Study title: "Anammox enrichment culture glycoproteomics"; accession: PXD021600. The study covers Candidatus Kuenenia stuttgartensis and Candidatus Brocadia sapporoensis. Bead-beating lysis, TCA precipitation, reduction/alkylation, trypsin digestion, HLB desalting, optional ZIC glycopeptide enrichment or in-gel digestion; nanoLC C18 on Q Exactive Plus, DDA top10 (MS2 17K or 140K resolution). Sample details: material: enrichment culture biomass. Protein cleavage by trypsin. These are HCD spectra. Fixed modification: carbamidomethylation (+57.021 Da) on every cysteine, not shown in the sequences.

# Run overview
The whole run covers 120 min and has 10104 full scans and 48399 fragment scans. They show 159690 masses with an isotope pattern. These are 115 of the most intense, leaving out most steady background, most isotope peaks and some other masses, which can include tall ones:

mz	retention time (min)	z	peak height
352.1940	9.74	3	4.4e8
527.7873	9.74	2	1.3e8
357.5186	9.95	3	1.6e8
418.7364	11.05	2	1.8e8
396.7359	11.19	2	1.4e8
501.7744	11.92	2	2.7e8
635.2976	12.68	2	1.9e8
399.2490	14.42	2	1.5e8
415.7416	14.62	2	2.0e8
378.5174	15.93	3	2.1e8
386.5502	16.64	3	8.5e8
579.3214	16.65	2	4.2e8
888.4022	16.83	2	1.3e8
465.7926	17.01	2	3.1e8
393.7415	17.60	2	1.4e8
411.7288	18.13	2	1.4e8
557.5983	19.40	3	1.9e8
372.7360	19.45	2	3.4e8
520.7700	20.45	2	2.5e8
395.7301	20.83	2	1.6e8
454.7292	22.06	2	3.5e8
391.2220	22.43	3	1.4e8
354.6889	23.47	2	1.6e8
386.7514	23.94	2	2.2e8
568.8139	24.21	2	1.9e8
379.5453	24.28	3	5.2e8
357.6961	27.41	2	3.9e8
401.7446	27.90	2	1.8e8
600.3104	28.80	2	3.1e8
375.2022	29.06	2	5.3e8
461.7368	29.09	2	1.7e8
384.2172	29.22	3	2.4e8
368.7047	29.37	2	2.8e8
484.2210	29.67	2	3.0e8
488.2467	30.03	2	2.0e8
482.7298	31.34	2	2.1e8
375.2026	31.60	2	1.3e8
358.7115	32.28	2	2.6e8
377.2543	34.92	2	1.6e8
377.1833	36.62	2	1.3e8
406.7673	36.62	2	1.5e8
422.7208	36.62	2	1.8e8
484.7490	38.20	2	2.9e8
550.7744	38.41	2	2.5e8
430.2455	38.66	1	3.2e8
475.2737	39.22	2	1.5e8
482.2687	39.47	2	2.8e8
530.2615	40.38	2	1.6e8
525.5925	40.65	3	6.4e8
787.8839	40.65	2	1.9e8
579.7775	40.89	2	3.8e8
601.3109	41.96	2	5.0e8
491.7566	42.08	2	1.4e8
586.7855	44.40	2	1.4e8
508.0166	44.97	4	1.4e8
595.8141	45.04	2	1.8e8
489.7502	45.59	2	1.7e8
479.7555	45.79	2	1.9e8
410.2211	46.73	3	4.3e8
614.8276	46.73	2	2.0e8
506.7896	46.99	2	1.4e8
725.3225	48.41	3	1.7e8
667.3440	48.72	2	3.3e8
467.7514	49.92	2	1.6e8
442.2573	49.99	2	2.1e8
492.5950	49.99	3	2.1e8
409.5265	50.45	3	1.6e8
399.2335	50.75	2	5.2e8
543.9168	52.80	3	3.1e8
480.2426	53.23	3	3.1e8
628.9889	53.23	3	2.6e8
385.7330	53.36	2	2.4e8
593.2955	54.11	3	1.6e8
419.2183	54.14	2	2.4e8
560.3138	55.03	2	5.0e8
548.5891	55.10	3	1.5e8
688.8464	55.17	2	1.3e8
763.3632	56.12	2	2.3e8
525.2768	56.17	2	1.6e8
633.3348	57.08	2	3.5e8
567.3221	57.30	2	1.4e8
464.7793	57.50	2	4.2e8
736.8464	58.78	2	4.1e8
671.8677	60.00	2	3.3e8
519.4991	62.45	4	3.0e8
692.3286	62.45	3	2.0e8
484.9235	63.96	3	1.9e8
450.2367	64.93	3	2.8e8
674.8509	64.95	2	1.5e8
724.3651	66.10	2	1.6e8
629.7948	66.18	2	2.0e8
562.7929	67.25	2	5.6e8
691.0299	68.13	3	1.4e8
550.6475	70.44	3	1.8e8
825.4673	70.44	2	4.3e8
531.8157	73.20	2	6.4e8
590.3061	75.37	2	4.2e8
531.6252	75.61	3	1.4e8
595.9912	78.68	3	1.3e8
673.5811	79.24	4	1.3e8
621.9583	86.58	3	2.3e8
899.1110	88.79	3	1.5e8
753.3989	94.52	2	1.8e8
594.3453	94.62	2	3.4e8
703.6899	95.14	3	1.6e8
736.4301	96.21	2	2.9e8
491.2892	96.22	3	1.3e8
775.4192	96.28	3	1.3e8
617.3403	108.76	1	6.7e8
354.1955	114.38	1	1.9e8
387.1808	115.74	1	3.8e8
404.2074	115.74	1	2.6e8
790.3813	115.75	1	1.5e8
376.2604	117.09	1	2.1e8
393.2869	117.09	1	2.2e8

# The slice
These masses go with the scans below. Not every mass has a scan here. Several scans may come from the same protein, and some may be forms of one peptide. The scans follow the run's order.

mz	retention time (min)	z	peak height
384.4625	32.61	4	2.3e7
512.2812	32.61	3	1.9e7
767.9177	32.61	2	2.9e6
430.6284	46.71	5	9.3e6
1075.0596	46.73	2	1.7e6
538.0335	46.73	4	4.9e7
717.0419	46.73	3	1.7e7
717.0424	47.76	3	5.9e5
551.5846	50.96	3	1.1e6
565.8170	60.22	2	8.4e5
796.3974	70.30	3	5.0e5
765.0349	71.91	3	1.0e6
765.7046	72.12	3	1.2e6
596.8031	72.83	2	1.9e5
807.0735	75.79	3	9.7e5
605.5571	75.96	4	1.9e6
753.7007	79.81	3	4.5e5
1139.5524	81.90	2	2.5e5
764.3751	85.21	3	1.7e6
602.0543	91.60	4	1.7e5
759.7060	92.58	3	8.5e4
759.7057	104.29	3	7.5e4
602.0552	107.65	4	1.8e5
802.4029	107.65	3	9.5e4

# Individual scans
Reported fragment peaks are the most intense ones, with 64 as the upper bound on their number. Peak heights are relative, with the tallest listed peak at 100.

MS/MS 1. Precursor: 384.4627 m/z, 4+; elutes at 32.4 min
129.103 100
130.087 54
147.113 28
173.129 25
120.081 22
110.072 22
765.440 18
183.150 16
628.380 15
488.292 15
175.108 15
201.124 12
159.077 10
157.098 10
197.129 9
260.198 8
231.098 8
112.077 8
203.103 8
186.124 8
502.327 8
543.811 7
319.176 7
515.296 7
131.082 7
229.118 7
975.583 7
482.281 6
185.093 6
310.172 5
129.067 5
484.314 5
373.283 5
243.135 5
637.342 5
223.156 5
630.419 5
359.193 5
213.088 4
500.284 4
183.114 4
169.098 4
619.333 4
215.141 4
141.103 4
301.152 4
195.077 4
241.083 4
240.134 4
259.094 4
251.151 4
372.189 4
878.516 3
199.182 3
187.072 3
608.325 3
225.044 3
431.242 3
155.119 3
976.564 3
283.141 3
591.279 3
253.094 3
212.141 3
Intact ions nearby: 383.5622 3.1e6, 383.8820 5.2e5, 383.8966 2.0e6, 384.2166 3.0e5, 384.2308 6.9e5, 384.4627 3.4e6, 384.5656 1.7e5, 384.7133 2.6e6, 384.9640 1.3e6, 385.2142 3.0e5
Annotation:
- 147.113: y1 +K
- 359.193: y3 +PD
- 515.296: y4 +R
- 628.380: y5 +I
- 765.440: y6 +H
- 878.516: y7 +I
- 975.583: y8 +P
- 488.292: y8²⁺
- 203.103: b2 +TT
- 129.103: y1-H2O
- 130.087: y1-NH3
- 543.811: y9-H2O²⁺
- 608.325: y10-H2O²⁺
- 185.093: b2-H2O
- 175.108: a2
- 110.072: immonium H
Assignment: TTVEEPIHIRPDK, firm
Probably co-isolated: GKDAFKELLK (3+), giving b2 186.124, y2 260.198, b3 301.152, b4 372.189, y3 373.283, y4 502.327, y5 630.419

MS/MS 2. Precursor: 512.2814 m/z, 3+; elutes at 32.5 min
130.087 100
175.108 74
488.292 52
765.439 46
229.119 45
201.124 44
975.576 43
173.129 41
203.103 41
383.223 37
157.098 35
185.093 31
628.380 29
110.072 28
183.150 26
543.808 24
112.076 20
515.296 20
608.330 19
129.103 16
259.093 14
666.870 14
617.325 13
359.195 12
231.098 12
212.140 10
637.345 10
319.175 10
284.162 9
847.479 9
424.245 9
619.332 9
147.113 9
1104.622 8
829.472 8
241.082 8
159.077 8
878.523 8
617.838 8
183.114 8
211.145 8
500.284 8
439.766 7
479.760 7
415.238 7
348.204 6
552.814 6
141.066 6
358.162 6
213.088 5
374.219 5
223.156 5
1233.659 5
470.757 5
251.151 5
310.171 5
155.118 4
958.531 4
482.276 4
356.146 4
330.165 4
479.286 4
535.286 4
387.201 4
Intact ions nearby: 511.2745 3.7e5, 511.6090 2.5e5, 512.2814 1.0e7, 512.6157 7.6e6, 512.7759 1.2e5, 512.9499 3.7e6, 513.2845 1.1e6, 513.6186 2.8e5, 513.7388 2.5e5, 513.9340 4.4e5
Same neutral mass as scan 1, at another charge and at about the same time. Recurring here: that scan's y1, y3, y4, y5, y6, y7, y8 and y8²⁺.
Annotation:
- 147.113: y1 +K
- 359.195: y3 +PD
- 515.296: y4 +R
- 628.380: y5 +I
- 765.439: y6 +H
- 383.223: y6²⁺
- 878.523: y7 +I
- 439.766: y7²⁺
- 975.576: y8 +P
- 488.292: y8²⁺
- 1104.622: y9 +E
- 552.814: y9²⁺
- 1233.659: y10 +E
- 666.870: y11²⁺ +V
- 203.103: b2 +TT
- 637.345: b11²⁺
- 129.103: y1-H2O
- 130.087: y1-NH3
- 374.219: y6-H2O²⁺
- 479.286: y8-H2O²⁺
- 543.808: y9-H2O²⁺
- 608.330: y10-H2O²⁺
- 185.093: b2-H2O
- 284.162: b3-H2O
- 175.108: a2
- 173.129: internal TV-CO
- 183.114: internal TV-H2O
- 183.150: internal PI-CO
- 201.124: internal TV
- 211.145: internal PI
- 213.088: internal PD
- 223.156: internal IH-CO
- 229.119: internal VE
- 231.098: internal EE-CO
- 241.082: internal EE-H2O
- 251.151: internal IH
- 259.093: internal EE
- 330.165: internal TVE
- 348.204: internal PIH
- 356.146: internal EEP
- 358.162: internal VEE
- 482.276: internal IRPD
- 110.072: immonium H
Assignment: TTVEEPIHIRPDK, firm

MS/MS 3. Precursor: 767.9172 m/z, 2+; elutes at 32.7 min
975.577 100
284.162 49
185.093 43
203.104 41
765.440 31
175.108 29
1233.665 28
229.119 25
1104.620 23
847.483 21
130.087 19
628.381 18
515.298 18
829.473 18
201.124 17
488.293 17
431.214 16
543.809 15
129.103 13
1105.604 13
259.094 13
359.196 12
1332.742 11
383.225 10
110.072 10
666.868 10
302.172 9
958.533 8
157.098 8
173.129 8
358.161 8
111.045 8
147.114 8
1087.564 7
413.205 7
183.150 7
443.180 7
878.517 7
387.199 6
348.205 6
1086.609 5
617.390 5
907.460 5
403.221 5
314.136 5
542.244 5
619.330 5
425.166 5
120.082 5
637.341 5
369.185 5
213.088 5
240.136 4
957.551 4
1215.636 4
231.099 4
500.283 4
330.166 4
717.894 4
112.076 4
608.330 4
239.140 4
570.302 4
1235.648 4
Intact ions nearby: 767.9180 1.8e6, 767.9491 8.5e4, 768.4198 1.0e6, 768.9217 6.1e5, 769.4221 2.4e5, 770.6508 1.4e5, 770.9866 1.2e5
Same neutral mass as scan 1, at another charge and at about the same time. Recurring here: that scan's y1, y3, y4, y5, y6, y7, y8 and y8²⁺.
Annotation:
- 147.114: y1 +K
- 359.196: y3 +PD
- 515.298: y4 +R
- 628.381: y5 +I
- 765.440: y6 +H
- 383.225: y6²⁺
- 878.517: y7 +I
- 975.577: y8 +P
- 488.293: y8²⁺
- 1104.620: y9 +E
- 1233.665: y10 +E
- 1332.742: y11 +V
- 666.868: y11²⁺
- 203.104: b2 +TT
- 302.172: b3 +V
- 431.214: b4 +E
- 907.460: b8
- 637.341: b11²⁺ +IRP
- 129.103: y1-H2O
- 130.087: y1-NH3
- 957.551: y8-H2O
- 1086.609: y9-H2O
- 543.809: y9-H2O²⁺
- 1215.636: y10-H2O
- 608.330: y10-H2O²⁺
- 185.093: b2-H2O
- 284.162: b3-H2O
- 413.205: b4-H2O
- 542.244: b5-H2O
- 175.108: a2
- 403.221: a4
- 173.129: internal TV-CO
- 201.124: internal TV
- 213.088: internal PD
- 229.119: internal VE
- 231.099: internal EE-CO
- 259.094: internal EE
- 330.166: internal TVE
- 348.205: internal PIH
- 358.161: internal VEE
- 617.390: internal PIHIR
- 110.072: immonium H
Assignment: TTVEEPIHIRPDK, firm

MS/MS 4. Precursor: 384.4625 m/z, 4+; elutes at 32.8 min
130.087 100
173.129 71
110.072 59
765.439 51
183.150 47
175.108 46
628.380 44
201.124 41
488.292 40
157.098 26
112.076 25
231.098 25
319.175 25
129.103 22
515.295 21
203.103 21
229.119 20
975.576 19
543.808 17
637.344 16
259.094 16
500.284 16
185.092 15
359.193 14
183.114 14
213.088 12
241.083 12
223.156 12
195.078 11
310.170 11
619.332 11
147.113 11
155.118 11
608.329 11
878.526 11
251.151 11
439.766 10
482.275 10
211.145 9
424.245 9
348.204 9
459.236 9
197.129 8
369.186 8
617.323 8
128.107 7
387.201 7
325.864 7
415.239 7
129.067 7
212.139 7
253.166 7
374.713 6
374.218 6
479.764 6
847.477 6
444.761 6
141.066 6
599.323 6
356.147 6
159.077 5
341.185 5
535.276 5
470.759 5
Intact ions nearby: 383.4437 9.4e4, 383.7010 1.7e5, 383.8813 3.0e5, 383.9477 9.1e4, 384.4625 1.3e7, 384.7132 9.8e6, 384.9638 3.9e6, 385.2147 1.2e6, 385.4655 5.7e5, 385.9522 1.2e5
The same precursor as scan 1 and at about the same time. The peaks in common include that scan's y1, y3, y4, y5, y6, y7, y8 and y8²⁺.
Annotation:
- 147.113: y1 +K
- 359.193: y3 +PD
- 515.295: y4 +R
- 628.380: y5 +I
- 765.439: y6 +H
- 878.526: y7 +I
- 439.766: y7²⁺
- 975.576: y8 +P
- 488.292: y8²⁺
- 325.864: y8³⁺
- 203.103: b2 +TT
- 637.344: b11²⁺
- 129.103: y1-H2O
- 130.087: y1-NH3
- 341.185: y3-H2O
- 374.218: y6-H2O²⁺
- 374.713: y6-NH3²⁺
- 543.808: y9-H2O²⁺
- 608.329: y10-H2O²⁺
- 185.092: b2-H2O
- 175.108: a2
- 173.129: internal TV-CO
- 183.114: internal TV-H2O
- 183.150: internal PI-CO
- 201.124: internal TV
- 211.145: internal PI
- 213.088: internal PD
- 223.156: internal IH-CO
- 229.119: internal VE
- 231.098: internal EE-CO
- 241.083: internal EE-H2O
- 251.151: internal IH
- 259.094: internal EE
- 348.204: internal PIH
- 356.147: internal EEP
- 482.275: internal IRPD
- 110.072: immonium H
Assignment: TTVEEPIHIRPDK, firm

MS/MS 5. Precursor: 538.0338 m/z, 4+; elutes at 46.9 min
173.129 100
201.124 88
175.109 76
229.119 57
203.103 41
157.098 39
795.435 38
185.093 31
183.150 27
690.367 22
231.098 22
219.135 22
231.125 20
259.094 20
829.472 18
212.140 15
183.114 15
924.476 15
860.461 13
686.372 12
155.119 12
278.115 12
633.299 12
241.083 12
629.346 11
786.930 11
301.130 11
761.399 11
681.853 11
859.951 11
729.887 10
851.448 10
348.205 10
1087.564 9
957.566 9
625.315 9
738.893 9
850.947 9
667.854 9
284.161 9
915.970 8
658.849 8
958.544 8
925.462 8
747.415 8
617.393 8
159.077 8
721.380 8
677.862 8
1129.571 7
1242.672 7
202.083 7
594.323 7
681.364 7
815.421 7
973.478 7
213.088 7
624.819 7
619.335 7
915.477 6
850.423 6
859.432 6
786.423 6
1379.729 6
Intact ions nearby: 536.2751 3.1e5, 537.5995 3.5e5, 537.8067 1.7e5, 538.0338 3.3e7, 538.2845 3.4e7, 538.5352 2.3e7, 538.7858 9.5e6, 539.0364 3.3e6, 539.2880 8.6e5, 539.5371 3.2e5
Relative to scan 2, the neutral mass is about 614.28 Da heavier. Recurring here: scan 2's b2. Shifted by that mass: that scan's y1 to 761.399 (y6 here), y3 to 973.478 (y8 here), y4 to 1129.571 (y9 here), y5 to 1242.672 (y10 here), y6 to 1379.729 (y11 here).
Annotation:
- 219.135: y2 +SI
- 633.299: y5 +HYN
- 761.399: y6 +K
- 973.478: y8 +PD
- 1129.571: y9 +R
- 1242.672: y10 +I
- 1379.729: y11 +H
- 690.367: y11²⁺
- 795.435: y13²⁺ +PI
- 859.951: y14²⁺ +E
- 924.476: y15²⁺ +E
- 203.103: b2 +TT
- 201.124: y2-H2O
- 681.364: y11-H2O²⁺
- 681.853: y11-NH3²⁺
- 786.423: y13-H2O²⁺
- 786.930: y13-NH3²⁺
- 850.947: y14-H2O²⁺
- 851.448: y14-NH3²⁺
- 915.477: y15-H2O²⁺
- 915.970: y15-NH3²⁺
- 185.093: b2-H2O
- 284.161: b3-H2O
- 175.109: a2
- 202.083: internal NS
- 213.088: internal PD
- 229.119: internal VE
- 231.098: internal EE-CO
- 241.083: internal EE-H2O
- 259.094: internal EE
- 278.115: internal YN
- 301.130: internal HY
- 348.205: internal PIH
- 617.393: internal PIHIR
Assignment: TTVEEPIHIRPDKHYNSI, firm

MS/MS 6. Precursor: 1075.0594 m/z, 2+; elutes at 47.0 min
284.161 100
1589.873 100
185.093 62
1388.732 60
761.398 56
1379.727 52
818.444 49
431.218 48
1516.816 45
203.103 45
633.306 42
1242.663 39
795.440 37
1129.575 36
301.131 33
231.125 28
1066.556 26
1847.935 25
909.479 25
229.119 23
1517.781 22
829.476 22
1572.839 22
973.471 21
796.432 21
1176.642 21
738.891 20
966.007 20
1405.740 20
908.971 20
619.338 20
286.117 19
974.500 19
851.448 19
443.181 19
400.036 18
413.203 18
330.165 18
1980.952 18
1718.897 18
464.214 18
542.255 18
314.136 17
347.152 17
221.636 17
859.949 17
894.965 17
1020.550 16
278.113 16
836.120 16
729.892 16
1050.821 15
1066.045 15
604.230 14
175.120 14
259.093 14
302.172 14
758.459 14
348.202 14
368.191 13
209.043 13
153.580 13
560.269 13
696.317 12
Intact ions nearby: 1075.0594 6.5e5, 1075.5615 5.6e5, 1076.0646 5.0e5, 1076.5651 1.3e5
The same neutral mass as scan 5, at another charge and at about the same time. Shared peaks include scan 5's y5, y6, y8, y9, y10, y11, y13²⁺ and y14²⁺.
Annotation:
- 633.306: y5
- 761.398: y6 +K
- 973.471: y8 +PD
- 1129.575: y9 +R
- 1242.663: y10 +I
- 1379.727: y11 +H
- 1589.873: y13 +PI
- 795.440: y13²⁺
- 1718.897: y14 +E
- 859.949: y14²⁺
- 1847.935: y15 +E
- 203.103: b2 +TT
- 302.172: b3 +V
- 431.218: b4 +E
- 1020.550: b9
- 1176.642: b10 +R
- 1388.732: b12 +PD
- 1516.816: b13 +K
- 908.971: b15²⁺ +HY
- 966.007: b16²⁺ +N
- 1572.839: y13-NH3
- 851.448: y14-NH3²⁺
- 185.093: b2-H2O
- 284.161: b3-H2O
- 413.203: b4-H2O
- 542.255: b5-H2O
- 818.444: b14-H2O²⁺
- 1066.045: prec-H2O²⁺
- 1066.556: prec-NH3²⁺
- 229.119: internal VE
- 259.093: internal EE
- 278.113: internal YN
- 301.131: internal HY
- 330.165: internal TVE
- 348.202: internal PIH
- 909.479: b15²⁺ M+1
Assignment: TTVEEPIHIRPDKHYNSI, firm

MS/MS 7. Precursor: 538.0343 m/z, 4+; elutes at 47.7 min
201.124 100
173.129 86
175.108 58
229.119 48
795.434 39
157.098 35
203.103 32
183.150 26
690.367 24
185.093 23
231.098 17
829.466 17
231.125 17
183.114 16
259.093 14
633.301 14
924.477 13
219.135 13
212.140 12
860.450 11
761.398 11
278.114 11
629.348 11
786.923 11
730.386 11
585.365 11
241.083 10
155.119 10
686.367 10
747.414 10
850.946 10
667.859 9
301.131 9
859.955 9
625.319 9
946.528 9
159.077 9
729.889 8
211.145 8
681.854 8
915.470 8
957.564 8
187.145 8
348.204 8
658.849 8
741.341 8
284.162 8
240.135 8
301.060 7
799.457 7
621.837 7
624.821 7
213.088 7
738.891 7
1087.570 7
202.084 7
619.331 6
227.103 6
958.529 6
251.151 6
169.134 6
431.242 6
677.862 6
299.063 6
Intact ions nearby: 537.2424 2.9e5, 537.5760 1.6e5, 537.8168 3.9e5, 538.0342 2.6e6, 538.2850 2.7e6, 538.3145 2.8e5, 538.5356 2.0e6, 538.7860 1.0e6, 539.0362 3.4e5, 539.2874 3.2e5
Same precursor as scan 5. The peaks in common include that scan's b2, y2, y5, y6, y11²⁺, y13²⁺, y14²⁺ and y15²⁺.
Annotation:
- 219.135: y2 +SI
- 633.301: y5 +HYN
- 761.398: y6 +K
- 621.837: y10²⁺
- 690.367: y11²⁺ +H
- 795.434: y13²⁺ +PI
- 859.955: y14²⁺ +E
- 924.477: y15²⁺ +E
- 203.103: b2 +TT
- 201.124: y2-H2O
- 681.854: y11-NH3²⁺
- 786.923: y13-NH3²⁺
- 850.946: y14-H2O²⁺
- 915.470: y15-H2O²⁺
- 185.093: b2-H2O
- 284.162: b3-H2O
- 175.108: a2
- 348.204: internal PIH
- 860.450: y14²⁺ M+1
Assignment: TTVEEPIHIRPDKHYNSI, firm

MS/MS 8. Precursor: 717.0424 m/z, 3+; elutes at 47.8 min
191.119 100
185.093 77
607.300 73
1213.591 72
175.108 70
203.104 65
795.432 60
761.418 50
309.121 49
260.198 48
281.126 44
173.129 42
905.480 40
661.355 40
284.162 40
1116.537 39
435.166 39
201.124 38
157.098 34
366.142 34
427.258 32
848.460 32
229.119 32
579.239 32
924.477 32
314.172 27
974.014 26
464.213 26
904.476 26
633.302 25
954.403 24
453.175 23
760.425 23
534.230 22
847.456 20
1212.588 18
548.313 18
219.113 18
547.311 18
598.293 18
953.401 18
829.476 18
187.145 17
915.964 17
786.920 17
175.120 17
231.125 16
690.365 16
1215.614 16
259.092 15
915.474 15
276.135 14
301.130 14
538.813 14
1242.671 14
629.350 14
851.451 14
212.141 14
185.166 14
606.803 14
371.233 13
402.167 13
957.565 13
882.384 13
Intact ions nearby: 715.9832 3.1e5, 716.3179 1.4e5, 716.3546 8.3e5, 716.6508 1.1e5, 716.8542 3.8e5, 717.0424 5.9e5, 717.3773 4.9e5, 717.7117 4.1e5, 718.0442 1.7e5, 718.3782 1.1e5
The same neutral mass as scan 5, in a different charge state. Shared peaks include that scan's b2, y5, y10, y11²⁺, y13²⁺ and y15²⁺.
Annotation:
- 633.302: y5
- 1242.671: y10
- 690.365: y11²⁺ +H
- 795.432: y13²⁺ +PI
- 924.477: y15²⁺ +EE
- 974.014: y16²⁺ +V
- 203.104: b2 +TT
- 201.124: y2-H2O
- 786.920: y13-NH3²⁺
- 851.451: y14-NH3²⁺
- 915.474: y15-H2O²⁺
- 915.964: y15-NH3²⁺
- 185.093: b2-H2O
- 284.162: b3-H2O
- 175.108: a2
Assignment: TTVEEPIHIRPDKHYNSI, good

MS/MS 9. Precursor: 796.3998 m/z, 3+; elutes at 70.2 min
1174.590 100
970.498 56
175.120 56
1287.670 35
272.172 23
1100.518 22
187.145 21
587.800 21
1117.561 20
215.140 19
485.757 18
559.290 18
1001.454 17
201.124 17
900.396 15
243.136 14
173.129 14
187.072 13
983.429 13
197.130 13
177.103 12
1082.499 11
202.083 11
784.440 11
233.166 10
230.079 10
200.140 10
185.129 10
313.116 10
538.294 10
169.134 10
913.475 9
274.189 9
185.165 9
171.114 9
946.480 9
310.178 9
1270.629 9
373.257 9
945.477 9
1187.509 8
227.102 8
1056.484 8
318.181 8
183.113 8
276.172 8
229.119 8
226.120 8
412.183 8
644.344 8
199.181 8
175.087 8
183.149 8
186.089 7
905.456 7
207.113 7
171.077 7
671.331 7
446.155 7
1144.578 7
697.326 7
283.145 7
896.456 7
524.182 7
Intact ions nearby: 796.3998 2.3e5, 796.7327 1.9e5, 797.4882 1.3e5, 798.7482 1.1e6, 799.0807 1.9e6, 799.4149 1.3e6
Annotation:
- 175.120: y1 +R
- 274.189: y2 +V
- 373.257: y3 +V
- 784.440: y7
- 913.475: y8 +E
- 970.498: y9 +G
- 485.757: y9²⁺
- 1117.561: y10 +F
- 559.290: y10²⁺
- 1174.590: y11 +G
- 587.800: y11²⁺
- 1287.670: y12 +I
- 644.344: y12²⁺
- 276.172: b2 +KF
- 671.331: b5 +TMY
- 900.396: b7 +ND
- 1001.454: b8 +T
- 1100.518: b9 +V
- 1270.629: b11 +IG
- 243.136: y4-NH3²⁺
- 896.456: y8-NH3
- 983.429: b8-H2O
- 1082.499: b9-H2O
- 171.114: internal IG
- 173.129: internal TV-CO
- 183.113: internal TV-H2O
- 187.072: internal GE
- 201.124: internal TV
- 202.083: internal ND-CO
- 229.119: internal EV
- 230.079: internal ND
- 318.181: internal IGF
- 412.183: internal ED[-18.0106]GK
- 524.182: internal MYND
Assignment: KFTMYNDTVIGFGED[-18.0106]GKEVVR, fair; KFTMYNDTVIGFGEDGKE[-18.0106]VVR, speculative
The site of the modification is ambiguous.

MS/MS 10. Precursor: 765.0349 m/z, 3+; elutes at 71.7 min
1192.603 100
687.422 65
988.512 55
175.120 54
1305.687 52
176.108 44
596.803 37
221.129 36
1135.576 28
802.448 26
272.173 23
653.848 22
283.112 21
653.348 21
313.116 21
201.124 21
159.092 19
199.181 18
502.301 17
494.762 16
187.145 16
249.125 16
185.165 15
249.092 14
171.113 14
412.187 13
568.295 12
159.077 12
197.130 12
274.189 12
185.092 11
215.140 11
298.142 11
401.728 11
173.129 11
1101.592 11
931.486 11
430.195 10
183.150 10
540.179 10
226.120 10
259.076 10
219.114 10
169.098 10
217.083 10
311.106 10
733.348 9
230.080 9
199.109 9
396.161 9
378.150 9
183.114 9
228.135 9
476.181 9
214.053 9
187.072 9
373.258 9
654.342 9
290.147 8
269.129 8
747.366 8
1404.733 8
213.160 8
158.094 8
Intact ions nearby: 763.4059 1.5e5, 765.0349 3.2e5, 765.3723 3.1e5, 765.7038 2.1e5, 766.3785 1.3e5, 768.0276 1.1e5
Annotation:
- 175.120: y1 +R
- 274.189: y2 +V
- 373.258: y3 +V
- 502.301: y4 +E
- 687.422: y6 +GK
- 802.448: y7 +D
- 401.728: y7²⁺
- 931.486: y8 +E
- 988.512: y9 +G
- 494.762: y9²⁺
- 1135.576: y10 +F
- 568.295: y10²⁺
- 1192.603: y11 +G
- 596.803: y11²⁺
- 1305.687: y12 +I
- 653.348: y12²⁺
- 249.125: b2 +FT
- 396.161: b3 +M[+15.9949]
- 158.094: y1-NH3
- 378.150: b3-H2O
- 221.129: a2
- 159.077: internal GE-CO
- 171.113: internal IG
- 173.129: internal TV-CO
- 183.114: internal TV-H2O
- 185.165: internal VI-CO
- 187.072: internal GE
- 201.124: internal TV
- 213.160: internal VI
- 217.083: internal DT
- 230.080: internal ND
- 249.092: internal TM[+15.9949]
- 283.112: internal M[+15.9949]Y-CO
- 311.106: internal M[+15.9949]Y
- 430.195: internal NDTV
- 540.179: internal M[+15.9949]YND
- 653.848: y12²⁺ M+1
Assignment: FTM[+15.9949]YNDTVIGFGEDGKEVVR, firm

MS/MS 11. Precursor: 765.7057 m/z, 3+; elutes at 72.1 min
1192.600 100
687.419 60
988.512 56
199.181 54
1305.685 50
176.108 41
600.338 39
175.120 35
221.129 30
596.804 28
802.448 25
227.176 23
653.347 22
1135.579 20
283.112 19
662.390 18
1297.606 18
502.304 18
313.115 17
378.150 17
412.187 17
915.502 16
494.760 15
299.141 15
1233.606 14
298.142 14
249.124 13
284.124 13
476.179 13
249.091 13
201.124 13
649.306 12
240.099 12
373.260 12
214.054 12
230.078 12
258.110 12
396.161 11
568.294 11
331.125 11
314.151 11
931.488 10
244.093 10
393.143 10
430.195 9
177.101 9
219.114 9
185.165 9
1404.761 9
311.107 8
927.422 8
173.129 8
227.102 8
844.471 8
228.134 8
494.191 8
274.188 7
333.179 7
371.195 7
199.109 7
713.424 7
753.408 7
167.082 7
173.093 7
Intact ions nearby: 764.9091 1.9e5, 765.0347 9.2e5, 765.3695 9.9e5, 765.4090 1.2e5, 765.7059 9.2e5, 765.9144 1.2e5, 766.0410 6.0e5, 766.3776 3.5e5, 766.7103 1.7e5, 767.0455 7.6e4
Annotation:
- 175.120: y1 +R
- 274.188: y2 +V
- 373.260: y3 +V
- 502.304: y4 +E
- 687.419: y6 +GK
- 802.448: y7 +D
- 931.488: y8 +E
- 988.512: y9 +G
- 494.760: y9²⁺
- 1135.579: y10 +F
- 568.294: y10²⁺
- 1192.600: y11 +G
- 596.804: y11²⁺
- 1305.685: y12 +I
- 653.347: y12²⁺
- 1404.761: y13 +V
- 753.408: y14²⁺ +T
- 249.124: b2 +FT
- 396.161: b3 +M[+15.9949]
- 378.150: b3-H2O
- 221.129: a2
- 173.129: internal TV-CO
- 201.124: internal TV
- 230.078: internal ND
- 249.091: internal TM[+15.9949]
- 283.112: internal M[+15.9949]Y-CO
- 311.107: internal M[+15.9949]Y
- 313.115: internal NDT-H2O
- 331.125: internal NDT
- 393.143: internal YND
- 430.195: internal NDTV
- 494.191: internal YNDT
Assignment: FTM[+15.9949]YNDTVIGFGEDGKEVVR with an M+2 precursor, firm

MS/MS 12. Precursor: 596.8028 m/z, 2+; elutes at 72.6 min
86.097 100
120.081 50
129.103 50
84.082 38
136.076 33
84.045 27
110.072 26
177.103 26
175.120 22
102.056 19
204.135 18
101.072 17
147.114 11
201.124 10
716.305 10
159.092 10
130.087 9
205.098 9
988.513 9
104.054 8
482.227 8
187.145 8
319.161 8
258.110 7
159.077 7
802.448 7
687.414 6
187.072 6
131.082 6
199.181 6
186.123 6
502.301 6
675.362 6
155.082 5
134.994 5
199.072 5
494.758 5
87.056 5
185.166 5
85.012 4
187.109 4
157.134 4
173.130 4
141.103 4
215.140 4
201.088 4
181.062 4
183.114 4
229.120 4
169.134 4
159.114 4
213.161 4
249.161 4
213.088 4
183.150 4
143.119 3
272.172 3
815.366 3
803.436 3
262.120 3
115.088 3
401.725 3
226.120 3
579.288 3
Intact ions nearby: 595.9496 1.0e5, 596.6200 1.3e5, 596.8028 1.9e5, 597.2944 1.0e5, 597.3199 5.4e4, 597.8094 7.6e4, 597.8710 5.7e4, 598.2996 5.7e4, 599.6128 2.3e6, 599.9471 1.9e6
Compared with scan 10, this peptide measures about 1100.49 Da lighter. The peaks in common include that scan's y1, y4, y6, y7, y7²⁺, y9 and y9²⁺.
Annotation:
- 175.120: y1 +R
- 502.301: y4 +EVV
- 687.414: y6 +GK
- 802.448: y7 +D
- 401.725: y7²⁺
- 988.513: y9 +GE
- 494.758: y9²⁺
- 205.098: b2 +GF
- 262.120: b3 +G
- 177.103: a2
- 84.045: immonium E-H2O
- 84.082: immonium K-NH3
- 102.056: immonium E
- 120.081: immonium F
Assignment: GFGEDGKEVVR, fair

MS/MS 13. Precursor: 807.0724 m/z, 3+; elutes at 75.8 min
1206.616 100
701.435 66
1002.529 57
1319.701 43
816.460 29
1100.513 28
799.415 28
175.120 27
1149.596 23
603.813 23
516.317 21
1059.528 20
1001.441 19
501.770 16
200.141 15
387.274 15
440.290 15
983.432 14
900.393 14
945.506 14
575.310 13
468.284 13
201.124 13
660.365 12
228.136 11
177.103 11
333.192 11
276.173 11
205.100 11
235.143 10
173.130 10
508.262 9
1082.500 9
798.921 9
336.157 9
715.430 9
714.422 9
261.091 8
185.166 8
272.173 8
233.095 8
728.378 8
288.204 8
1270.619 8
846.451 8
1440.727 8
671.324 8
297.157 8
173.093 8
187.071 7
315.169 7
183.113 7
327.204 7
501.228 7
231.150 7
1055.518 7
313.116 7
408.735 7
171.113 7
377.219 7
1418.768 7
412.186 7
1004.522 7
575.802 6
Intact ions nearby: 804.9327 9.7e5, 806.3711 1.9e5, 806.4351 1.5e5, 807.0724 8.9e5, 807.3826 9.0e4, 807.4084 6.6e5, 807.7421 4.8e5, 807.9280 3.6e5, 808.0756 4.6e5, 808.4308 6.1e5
Annotation:
- 288.204: y2 +VR[+14.0157]
- 387.274: y3 +V
- 516.317: y4 +E
- 701.435: y6 +GK
- 816.460: y7 +D
- 408.735: y7²⁺
- 945.506: y8 +E
- 1002.529: y9 +G
- 501.770: y9²⁺
- 1149.596: y10 +F
- 1206.616: y11 +G
- 603.813: y11²⁺
- 1319.701: y12 +I
- 1418.768: y13 +V
- 276.173: b2 +KF
- 377.219: b3 +T
- 508.262: b4 +M
- 671.324: b5 +Y
- 900.393: b7 +ND
- 1001.441: b8 +T
- 501.228: b8²⁺
- 1100.513: b9 +V
- 1270.619: b11 +IG
- 983.432: b8-H2O
- 1082.500: b9-H2O
- 171.113: internal IG
- 173.130: internal TV-CO
- 177.103: internal GF-CO
- 183.113: internal TV-H2O
- 187.071: internal GE
- 201.124: internal TV
- 205.100: internal GF
- 233.095: internal TM
- 297.157: internal GKE-H2O
- 315.169: internal GKE
Assignment: KFTMYNDTVIGFGEDGKEVVR[+14.0157], speculative; KFTMYNDTVIGFGEDGKE[+14.0157]VVR, speculative
The site of the modification is ambiguous.

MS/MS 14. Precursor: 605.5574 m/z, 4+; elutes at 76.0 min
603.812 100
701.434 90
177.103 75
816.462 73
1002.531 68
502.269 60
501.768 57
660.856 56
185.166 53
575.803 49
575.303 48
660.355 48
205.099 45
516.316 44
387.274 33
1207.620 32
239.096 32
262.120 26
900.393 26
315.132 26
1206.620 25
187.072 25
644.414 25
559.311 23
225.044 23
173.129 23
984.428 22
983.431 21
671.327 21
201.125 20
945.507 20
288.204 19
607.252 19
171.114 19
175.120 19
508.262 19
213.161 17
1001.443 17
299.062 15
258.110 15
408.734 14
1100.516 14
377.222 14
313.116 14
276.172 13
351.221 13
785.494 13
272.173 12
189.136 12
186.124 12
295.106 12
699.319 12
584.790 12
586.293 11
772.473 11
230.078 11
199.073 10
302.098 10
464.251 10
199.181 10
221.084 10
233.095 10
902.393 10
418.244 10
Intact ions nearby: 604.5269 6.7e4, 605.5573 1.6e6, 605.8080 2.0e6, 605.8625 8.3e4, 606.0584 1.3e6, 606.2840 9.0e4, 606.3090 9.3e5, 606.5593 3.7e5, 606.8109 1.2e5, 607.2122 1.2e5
Annotation:
- 189.136: y1 +R[+14.0157]
- 288.204: y2 +V
- 387.274: y3 +V
- 516.316: y4 +E
- 644.414: y5 +K
- 701.434: y6 +G
- 351.221: y6²⁺
- 816.462: y7 +D
- 408.734: y7²⁺
- 945.507: y8 +E
- 1002.531: y9 +G
- 501.768: y9²⁺
- 575.303: y10²⁺ +F
- 1206.620: y11 +G
- 603.812: y11²⁺
- 660.355: y12²⁺ +I
- 276.172: b2 +KF
- 377.222: b3 +T
- 508.262: b4 +M
- 671.327: b5 +Y
- 900.393: b7 +ND
- 1001.443: b8 +T
- 1100.516: b9 +V
- 464.251: y8-H2O²⁺
- 983.431: b8-H2O
- 984.428: b8-NH3
- 171.114: internal IG
- 173.129: internal TV-CO
- 177.103: internal GF-CO
- 185.166: internal VI-CO
- 186.124: internal GK
- 187.072: internal GE
- 201.125: internal TV
- 205.099: internal GF
- 213.161: internal VI
- 230.078: internal ND
- 233.095: internal TM
- 262.120: internal GFG
- 302.098: internal GED
- 502.269: y9²⁺ M+1
- 575.803: y10²⁺ M+1
- 660.856: y12²⁺ M+1
- 1207.620: y11 M+1
Assignment: KFTMYNDTVIGFGEDGKEVVR[+14.0157], fair

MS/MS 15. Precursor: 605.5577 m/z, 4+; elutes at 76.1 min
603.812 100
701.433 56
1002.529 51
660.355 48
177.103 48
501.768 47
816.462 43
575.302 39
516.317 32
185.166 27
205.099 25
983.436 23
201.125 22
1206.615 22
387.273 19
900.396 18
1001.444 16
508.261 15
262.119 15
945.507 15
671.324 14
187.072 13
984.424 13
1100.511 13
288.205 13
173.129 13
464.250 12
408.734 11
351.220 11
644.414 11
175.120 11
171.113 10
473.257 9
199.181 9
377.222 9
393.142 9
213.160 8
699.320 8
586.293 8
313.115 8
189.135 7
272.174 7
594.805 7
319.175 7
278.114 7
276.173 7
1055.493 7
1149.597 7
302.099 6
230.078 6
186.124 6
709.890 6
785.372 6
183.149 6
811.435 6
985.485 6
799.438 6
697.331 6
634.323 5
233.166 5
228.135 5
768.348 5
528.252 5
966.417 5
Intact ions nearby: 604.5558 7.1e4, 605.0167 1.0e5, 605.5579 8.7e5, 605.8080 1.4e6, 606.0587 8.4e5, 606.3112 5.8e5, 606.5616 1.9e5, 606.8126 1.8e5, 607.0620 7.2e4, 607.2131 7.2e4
Annotation:
- 189.135: y1 +R[+14.0157]
- 288.205: y2 +V
- 387.273: y3 +V
- 516.317: y4 +E
- 644.414: y5 +K
- 701.433: y6 +G
- 351.220: y6²⁺
- 816.462: y7 +D
- 408.734: y7²⁺
- 945.507: y8 +E
- 473.257: y8²⁺
- 1002.529: y9 +G
- 501.768: y9²⁺
- 1149.597: y10 +F
- 575.302: y10²⁺
- 1206.615: y11 +G
- 603.812: y11²⁺
- 660.355: y12²⁺ +I
- 709.890: y13²⁺ +V
- 276.173: b2 +KF
- 377.222: b3 +T
- 508.261: b4 +M
- 671.324: b5 +Y
- 785.372: b6 +N
- 900.396: b7 +D
- 1001.444: b8 +T
- 1100.511: b9 +V
- 799.438: y7-NH3
- 464.250: y8-H2O²⁺
- 594.805: y11-H2O²⁺
- 768.348: b6-NH3
- 983.436: b8-H2O
- 984.424: b8-NH3
- 171.113: internal IG
- 173.129: internal TV-CO
- 177.103: internal GF-CO
- 185.166: internal VI-CO
- 186.124: internal GK
- 187.072: internal GE
- 201.125: internal TV
- 205.099: internal GF
- 213.160: internal VI
- 230.078: internal ND
- 262.119: internal GFG
- 278.114: internal YN
- 302.099: internal GED
- 393.142: internal YND
Assignment: KFTMYNDTVIGFGEDGKEVVR[+14.0157], good

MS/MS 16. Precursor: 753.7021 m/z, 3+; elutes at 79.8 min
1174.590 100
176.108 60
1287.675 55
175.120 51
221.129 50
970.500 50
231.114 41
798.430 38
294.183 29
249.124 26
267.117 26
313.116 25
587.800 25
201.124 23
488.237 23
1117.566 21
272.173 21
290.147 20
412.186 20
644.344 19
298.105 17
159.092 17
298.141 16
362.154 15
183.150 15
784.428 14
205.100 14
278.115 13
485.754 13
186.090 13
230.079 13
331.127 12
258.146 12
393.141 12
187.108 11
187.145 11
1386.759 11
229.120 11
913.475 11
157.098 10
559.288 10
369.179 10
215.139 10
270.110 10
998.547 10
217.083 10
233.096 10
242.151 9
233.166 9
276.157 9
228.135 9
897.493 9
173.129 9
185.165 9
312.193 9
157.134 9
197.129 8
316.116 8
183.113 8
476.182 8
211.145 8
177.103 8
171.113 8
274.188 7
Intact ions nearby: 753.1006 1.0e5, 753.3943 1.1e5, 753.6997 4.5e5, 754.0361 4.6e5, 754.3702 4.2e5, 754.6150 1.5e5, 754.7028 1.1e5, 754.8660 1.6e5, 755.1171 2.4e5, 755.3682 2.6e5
Compared with scan 10, the neutral mass is about 34.00 Da lighter. The peaks in common include scan 10's b2, y1 and y2.
Annotation:
- 175.120: y1 +R
- 274.188: y2 +V
- 784.428: y7
- 913.475: y8 +E
- 970.500: y9 +G
- 485.754: y9²⁺
- 1117.566: y10 +F
- 559.288: y10²⁺
- 1174.590: y11 +G
- 587.800: y11²⁺
- 1287.675: y12 +I
- 644.344: y12²⁺
- 249.124: b2 +FT
- 231.114: b2-H2O
- 362.154: b3-H2O
- 221.129: a2
- 171.113: internal IG
- 173.129: internal TV-CO
- 177.103: internal GF-CO
- 183.113: internal TV-H2O
- 201.124: internal TV
- 205.100: internal GF
- 217.083: internal DT
- 229.120: internal EV
- 230.079: internal ND
- 233.096: internal TM
- 258.146: internal KE
- 278.115: internal YN
- 313.116: internal NDT-H2O
- 331.127: internal NDT
- 393.141: internal YND
- 412.186: internal ED[-18.0106]GK
Assignment: FTMYNDTVIGFGED[-18.0106]GKEVVR, fair; FTMYNDTVIGFGEDGKE[-18.0106]VVR, speculative
The site of the modification is ambiguous.

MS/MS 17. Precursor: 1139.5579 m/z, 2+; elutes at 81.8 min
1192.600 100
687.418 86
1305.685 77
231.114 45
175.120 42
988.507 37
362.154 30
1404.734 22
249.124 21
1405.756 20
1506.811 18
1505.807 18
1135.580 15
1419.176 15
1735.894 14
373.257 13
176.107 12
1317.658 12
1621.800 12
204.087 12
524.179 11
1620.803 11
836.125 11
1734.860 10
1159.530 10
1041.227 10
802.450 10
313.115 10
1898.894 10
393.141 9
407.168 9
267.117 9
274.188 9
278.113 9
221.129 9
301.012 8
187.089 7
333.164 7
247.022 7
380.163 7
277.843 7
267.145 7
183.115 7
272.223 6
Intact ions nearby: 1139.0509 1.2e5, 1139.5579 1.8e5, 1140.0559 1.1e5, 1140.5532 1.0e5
Annotation:
- 175.120: y1 +R
- 274.188: y2 +V
- 373.257: y3 +V
- 687.418: y6 +GKE
- 802.450: y7 +D
- 988.507: y9 +GE
- 1135.580: y10 +F
- 1192.600: y11 +G
- 1305.685: y12 +I
- 1404.734: y13 +V
- 1505.807: y14 +T
- 1734.860: y16 +ND
- 249.124: b2 +FT
- 380.163: b3 +M
- 231.114: b2-H2O
- 362.154: b3-H2O
- 221.129: a2
- 278.113: internal YN
- 393.141: internal YND
- 524.179: internal MYND
- 1506.811: y14 M+1
Assignment: FTMYNDTVIGFGEDGKEVVR with an M+1 precursor, firm

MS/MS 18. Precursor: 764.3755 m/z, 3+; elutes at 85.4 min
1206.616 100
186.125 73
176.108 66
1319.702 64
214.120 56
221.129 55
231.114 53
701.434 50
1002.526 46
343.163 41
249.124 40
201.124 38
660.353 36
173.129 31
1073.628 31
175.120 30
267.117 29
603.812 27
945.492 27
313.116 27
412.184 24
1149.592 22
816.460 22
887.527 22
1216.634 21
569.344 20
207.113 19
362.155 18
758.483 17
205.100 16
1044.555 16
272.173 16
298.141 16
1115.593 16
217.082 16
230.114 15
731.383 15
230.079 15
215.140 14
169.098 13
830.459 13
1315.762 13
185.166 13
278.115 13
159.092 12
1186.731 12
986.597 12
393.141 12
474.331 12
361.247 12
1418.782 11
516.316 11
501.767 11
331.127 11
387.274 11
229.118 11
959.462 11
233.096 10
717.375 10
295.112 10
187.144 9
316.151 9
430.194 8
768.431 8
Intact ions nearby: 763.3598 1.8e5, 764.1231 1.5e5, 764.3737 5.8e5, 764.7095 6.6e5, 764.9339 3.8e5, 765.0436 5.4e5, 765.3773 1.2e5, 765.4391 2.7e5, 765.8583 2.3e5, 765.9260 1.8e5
Against scan 15, the neutral mass is about 128.10 Da lighter. Shared peaks include that scan's y6, y7, y9, y9²⁺, y10, y11, y11²⁺ and y12²⁺. Moved by the same mass: scan 15's b3 to 249.124 (b2 here).
Annotation:
- 175.120: y1 +R
- 516.316: y4 +E[+14.0157]VV
- 701.434: y6 +GK
- 816.460: y7 +D
- 1002.526: y9 +GE
- 501.767: y9²⁺
- 1149.592: y10 +F
- 1206.616: y11 +G
- 603.812: y11²⁺
- 1319.702: y12 +I
- 660.353: y12²⁺
- 1418.782: y13 +V
- 249.124: b2 +FT
- 231.114: b2-H2O
- 362.155: b3-H2O
- 221.129: a2
- 173.129: internal TV-CO
- 186.125: internal GK
- 201.124: internal TV
- 205.100: internal TM-CO
- 217.082: internal DT
- 230.079: internal ND
- 233.096: internal TM
- 267.117: internal MY-CO
- 278.115: internal YN
- 295.112: internal MY
- 298.141: internal DTV-H2O
- 313.116: internal NDT-H2O
- 316.151: internal DTV
- 331.127: internal NDT
- 393.141: internal YND
- 430.194: internal NDTV
Assignment: FTMYNDTVIGFGEDGKE[+14.0157]VVR, fair; FTMYNDTVIGFGEDGKEVVR[+14.0157], speculative
The site of the modification is ambiguous.

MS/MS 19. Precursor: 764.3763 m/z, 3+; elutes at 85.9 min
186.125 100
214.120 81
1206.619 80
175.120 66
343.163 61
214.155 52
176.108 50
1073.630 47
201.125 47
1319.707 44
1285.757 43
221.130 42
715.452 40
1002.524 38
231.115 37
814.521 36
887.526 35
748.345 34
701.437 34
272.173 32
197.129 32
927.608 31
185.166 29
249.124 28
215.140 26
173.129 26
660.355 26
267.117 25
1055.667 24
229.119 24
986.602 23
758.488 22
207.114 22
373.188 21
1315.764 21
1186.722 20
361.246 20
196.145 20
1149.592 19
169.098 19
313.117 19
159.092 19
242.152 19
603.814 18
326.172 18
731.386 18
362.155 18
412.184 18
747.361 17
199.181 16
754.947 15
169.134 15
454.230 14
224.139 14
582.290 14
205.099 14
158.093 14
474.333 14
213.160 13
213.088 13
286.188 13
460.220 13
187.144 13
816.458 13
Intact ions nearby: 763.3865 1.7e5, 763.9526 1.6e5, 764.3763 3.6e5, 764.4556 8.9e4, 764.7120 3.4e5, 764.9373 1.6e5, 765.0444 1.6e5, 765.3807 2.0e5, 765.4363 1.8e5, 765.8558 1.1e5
Annotation:
- 175.120: y1 +R
- 701.437: y6
- 816.458: y7 +D
- 1002.524: y9 +GE
- 1149.592: y10 +F
- 1206.619: y11 +G
- 603.814: y11²⁺
- 1319.707: y12 +I
- 660.355: y12²⁺
- 249.124: b2 +FT
- 158.093: y1-NH3
- 231.115: b2-H2O
- 362.155: b3-H2O
- 221.130: a2
Assignment: FTMYNDTVIGFGEDGKE[+14.0157]VVR, speculative; FTMYNDTVIGFGEDGK[+14.0157]EVVR, speculative
The site of the modification is ambiguous.

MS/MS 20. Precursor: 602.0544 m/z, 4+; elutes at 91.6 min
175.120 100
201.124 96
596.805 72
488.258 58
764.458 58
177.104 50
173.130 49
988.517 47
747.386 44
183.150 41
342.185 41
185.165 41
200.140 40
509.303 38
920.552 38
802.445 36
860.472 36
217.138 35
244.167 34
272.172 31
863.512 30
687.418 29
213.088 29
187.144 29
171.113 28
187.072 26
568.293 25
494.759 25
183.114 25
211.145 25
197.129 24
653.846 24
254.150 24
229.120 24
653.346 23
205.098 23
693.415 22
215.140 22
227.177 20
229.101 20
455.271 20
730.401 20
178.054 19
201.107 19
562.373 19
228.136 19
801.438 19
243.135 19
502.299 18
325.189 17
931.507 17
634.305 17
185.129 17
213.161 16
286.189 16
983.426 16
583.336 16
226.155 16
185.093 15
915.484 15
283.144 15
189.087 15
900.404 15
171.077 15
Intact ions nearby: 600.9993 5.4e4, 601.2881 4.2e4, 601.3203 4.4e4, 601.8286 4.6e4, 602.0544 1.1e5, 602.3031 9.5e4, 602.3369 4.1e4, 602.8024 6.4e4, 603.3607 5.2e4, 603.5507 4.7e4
Against scan 15, the neutral mass is about 14.01 Da lighter. Recurring here: that scan's b7. Shifted by that mass: that scan's y1 to 175.120, y4 to 502.299, y6 to 687.418, y7 to 802.445, y9 to 988.517.
Annotation:
- 175.120: y1 +R
- 502.299: y4 +EVV
- 687.418: y6 +GK
- 802.445: y7 +D
- 988.517: y9 +GE
- 494.759: y9²⁺
- 568.293: y10²⁺ +F
- 596.805: y11²⁺ +G
- 653.346: y12²⁺ +I
- 900.404: b7
- 983.426: b8-H2O
- 653.846: y12²⁺ M+1
Assignment: KFTMYNDTVIGFGEDGKEVVR, good

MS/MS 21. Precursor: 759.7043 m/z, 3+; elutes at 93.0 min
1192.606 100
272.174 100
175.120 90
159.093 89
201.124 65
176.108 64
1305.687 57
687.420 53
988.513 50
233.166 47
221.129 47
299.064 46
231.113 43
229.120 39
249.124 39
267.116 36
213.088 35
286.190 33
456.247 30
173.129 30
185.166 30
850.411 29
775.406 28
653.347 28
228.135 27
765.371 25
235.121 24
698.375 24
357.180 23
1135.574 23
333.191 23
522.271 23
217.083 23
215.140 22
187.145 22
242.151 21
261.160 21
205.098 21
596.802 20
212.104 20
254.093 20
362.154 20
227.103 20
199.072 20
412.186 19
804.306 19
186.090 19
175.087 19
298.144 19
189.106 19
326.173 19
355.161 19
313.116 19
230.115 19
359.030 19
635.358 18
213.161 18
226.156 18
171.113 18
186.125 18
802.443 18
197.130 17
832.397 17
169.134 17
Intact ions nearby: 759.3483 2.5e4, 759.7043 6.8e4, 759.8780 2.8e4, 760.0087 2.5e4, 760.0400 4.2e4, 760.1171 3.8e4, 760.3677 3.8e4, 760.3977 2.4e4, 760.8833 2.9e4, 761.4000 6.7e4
Compared with scan 10, this peptide measures about 15.99 Da lighter. Shared peaks include that scan's y6, y7, y9, y10, y11, y11²⁺, y12 and y12²⁺.
Annotation:
- 175.120: y1 +R
- 687.420: y6
- 802.443: y7 +D
- 988.513: y9 +GE
- 1135.574: y10 +F
- 1192.606: y11 +G
- 596.802: y11²⁺
- 1305.687: y12 +I
- 653.347: y12²⁺
- 249.124: b2 +FT
- 231.113: b2-H2O
- 362.154: b3-H2O
- 221.129: a2
Assignment: FTMYNDTVIGFGEDGKEVVR, good

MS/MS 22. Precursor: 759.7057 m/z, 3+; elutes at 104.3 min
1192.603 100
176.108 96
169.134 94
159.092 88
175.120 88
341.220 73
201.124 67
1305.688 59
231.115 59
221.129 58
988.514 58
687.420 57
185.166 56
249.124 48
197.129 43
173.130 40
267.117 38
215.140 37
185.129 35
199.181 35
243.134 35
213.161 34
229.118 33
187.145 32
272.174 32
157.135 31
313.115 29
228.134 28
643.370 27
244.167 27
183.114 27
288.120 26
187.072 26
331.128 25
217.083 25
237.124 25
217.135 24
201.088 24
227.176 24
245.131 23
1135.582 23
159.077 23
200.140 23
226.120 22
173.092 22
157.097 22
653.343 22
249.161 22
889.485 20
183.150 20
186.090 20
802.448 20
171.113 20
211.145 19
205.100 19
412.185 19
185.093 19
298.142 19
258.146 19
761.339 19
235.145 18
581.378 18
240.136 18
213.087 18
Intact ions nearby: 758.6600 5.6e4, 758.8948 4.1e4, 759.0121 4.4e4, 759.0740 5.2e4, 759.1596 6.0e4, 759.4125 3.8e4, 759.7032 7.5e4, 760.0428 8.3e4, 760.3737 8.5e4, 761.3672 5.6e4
The same precursor as scan 21, but 11 min later. Shared peaks include that scan's y1, y6, y7, y9, y10, y11, y12 and y12²⁺.
Annotation:
- 175.120: y1 +R
- 687.420: y6
- 802.448: y7 +D
- 988.514: y9 +GE
- 1135.582: y10 +F
- 1192.603: y11 +G
- 1305.688: y12 +I
- 653.343: y12²⁺
- 249.124: b2 +FT
- 231.115: b2-H2O
- 221.129: a2
- 313.115: internal NDT-H2O
- 331.128: internal NDT
Assignment: FTMYNDTVIGFGEDGKEVVR, good

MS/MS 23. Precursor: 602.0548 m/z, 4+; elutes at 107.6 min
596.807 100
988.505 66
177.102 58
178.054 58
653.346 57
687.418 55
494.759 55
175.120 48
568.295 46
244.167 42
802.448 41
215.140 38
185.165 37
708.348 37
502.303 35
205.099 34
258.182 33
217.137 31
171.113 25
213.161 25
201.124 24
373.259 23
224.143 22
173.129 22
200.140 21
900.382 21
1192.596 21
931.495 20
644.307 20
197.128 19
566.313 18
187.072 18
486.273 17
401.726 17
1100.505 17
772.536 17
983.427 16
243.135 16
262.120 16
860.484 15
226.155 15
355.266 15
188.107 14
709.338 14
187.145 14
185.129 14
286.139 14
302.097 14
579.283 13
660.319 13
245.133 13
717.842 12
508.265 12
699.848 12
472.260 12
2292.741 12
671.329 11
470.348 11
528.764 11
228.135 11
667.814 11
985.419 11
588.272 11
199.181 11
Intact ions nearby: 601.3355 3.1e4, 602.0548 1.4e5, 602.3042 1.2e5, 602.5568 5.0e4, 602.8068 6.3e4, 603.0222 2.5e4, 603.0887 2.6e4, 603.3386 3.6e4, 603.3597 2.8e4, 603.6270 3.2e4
The same precursor as scan 20, but 16 min later. Recurring here: scan 20's y4, y6, y7, y9, y9²⁺, y10²⁺, y11²⁺ and y12²⁺.
Annotation:
- 175.120: y1 +R
- 373.259: y3 +VV
- 502.303: y4 +E
- 687.418: y6 +GK
- 802.448: y7 +D
- 401.726: y7²⁺
- 931.495: y8 +E
- 988.505: y9 +G
- 494.759: y9²⁺
- 568.295: y10²⁺ +F
- 1192.596: y11 +G
- 596.807: y11²⁺
- 653.346: y12²⁺ +I
- 508.265: b4
- 671.329: b5 +Y
- 900.382: b7 +ND
- 1100.505: b9 +TV
- 709.338: b12²⁺ +IGF
- 983.427: b8-H2O
- 171.113: internal IG
- 173.129: internal TV-CO
- 177.102: internal GF-CO
- 185.165: internal VI-CO
- 187.072: internal GE
- 201.124: internal TV
- 205.099: internal GF
- 213.161: internal VI
- 262.120: internal GFG
Assignment: KFTMYNDTVIGFGEDGKEVVR, firm

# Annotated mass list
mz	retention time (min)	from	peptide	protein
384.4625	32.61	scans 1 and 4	TTVEEPIHIRPDK	narH
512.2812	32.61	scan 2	TTVEEPIHIRPDK	narH
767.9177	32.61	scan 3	TTVEEPIHIRPDK	narH
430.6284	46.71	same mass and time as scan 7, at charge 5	TTVEEPIHIRPDKHYNSI	narH
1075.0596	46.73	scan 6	TTVEEPIHIRPDKHYNSI	narH
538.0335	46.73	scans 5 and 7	TTVEEPIHIRPDKHYNSI	narH
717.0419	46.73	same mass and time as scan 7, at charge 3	TTVEEPIHIRPDKHYNSI	narH
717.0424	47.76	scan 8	TTVEEPIHIRPDKHYNSI	narH
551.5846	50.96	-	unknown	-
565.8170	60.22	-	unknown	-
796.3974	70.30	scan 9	KFTMYNDTVIGFGED[-18.0106]GKEVVR (site uncertain)	narH
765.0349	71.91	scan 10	FTM[+15.9949]YNDTVIGFGEDGKEVVR	narH
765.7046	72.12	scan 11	FTM[+15.9949]YNDTVIGFGEDGKEVVR with an M+2 precursor	narH
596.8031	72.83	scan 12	GFGEDGKEVVR (uncertain)	narH, if the peptide is right
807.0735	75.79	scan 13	KFTMYNDTVIGFGEDGKEVVR[+14.0157] (only a guess)	narH, if the peptide is right
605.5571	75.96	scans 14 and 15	KFTMYNDTVIGFGEDGKEVVR[+14.0157]	narH
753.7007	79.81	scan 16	FTMYNDTVIGFGED[-18.0106]GKEVVR (site uncertain)	narH
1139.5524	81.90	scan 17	FTMYNDTVIGFGEDGKEVVR with an M+1 precursor	narH
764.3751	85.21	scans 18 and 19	FTMYNDTVIGFGEDGKE[+14.0157]VVR (uncertain)	narH, if the peptide is right
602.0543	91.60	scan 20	KFTMYNDTVIGFGEDGKEVVR	narH
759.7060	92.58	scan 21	FTMYNDTVIGFGEDGKEVVR	narH
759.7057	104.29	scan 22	FTMYNDTVIGFGEDGKEVVR	narH
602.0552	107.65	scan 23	KFTMYNDTVIGFGEDGKEVVR	narH
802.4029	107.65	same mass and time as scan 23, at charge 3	KFTMYNDTVIGFGEDGKEVVR	narH

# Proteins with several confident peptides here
- Scans 1, 2, 3, 4, 5, 6, 7, 8, 9, 10, 11, 15, 16, 17, 20, 21, 22 and 23: 4 peptides of Nitrite oxidoreductase subunit B (narH, Q1PZD5, Kuenenia stuttgartiensis). These scans cover residues 372-410 of its 410 residues. Scans 12, 13, 14, 18 and 19 may belong here too.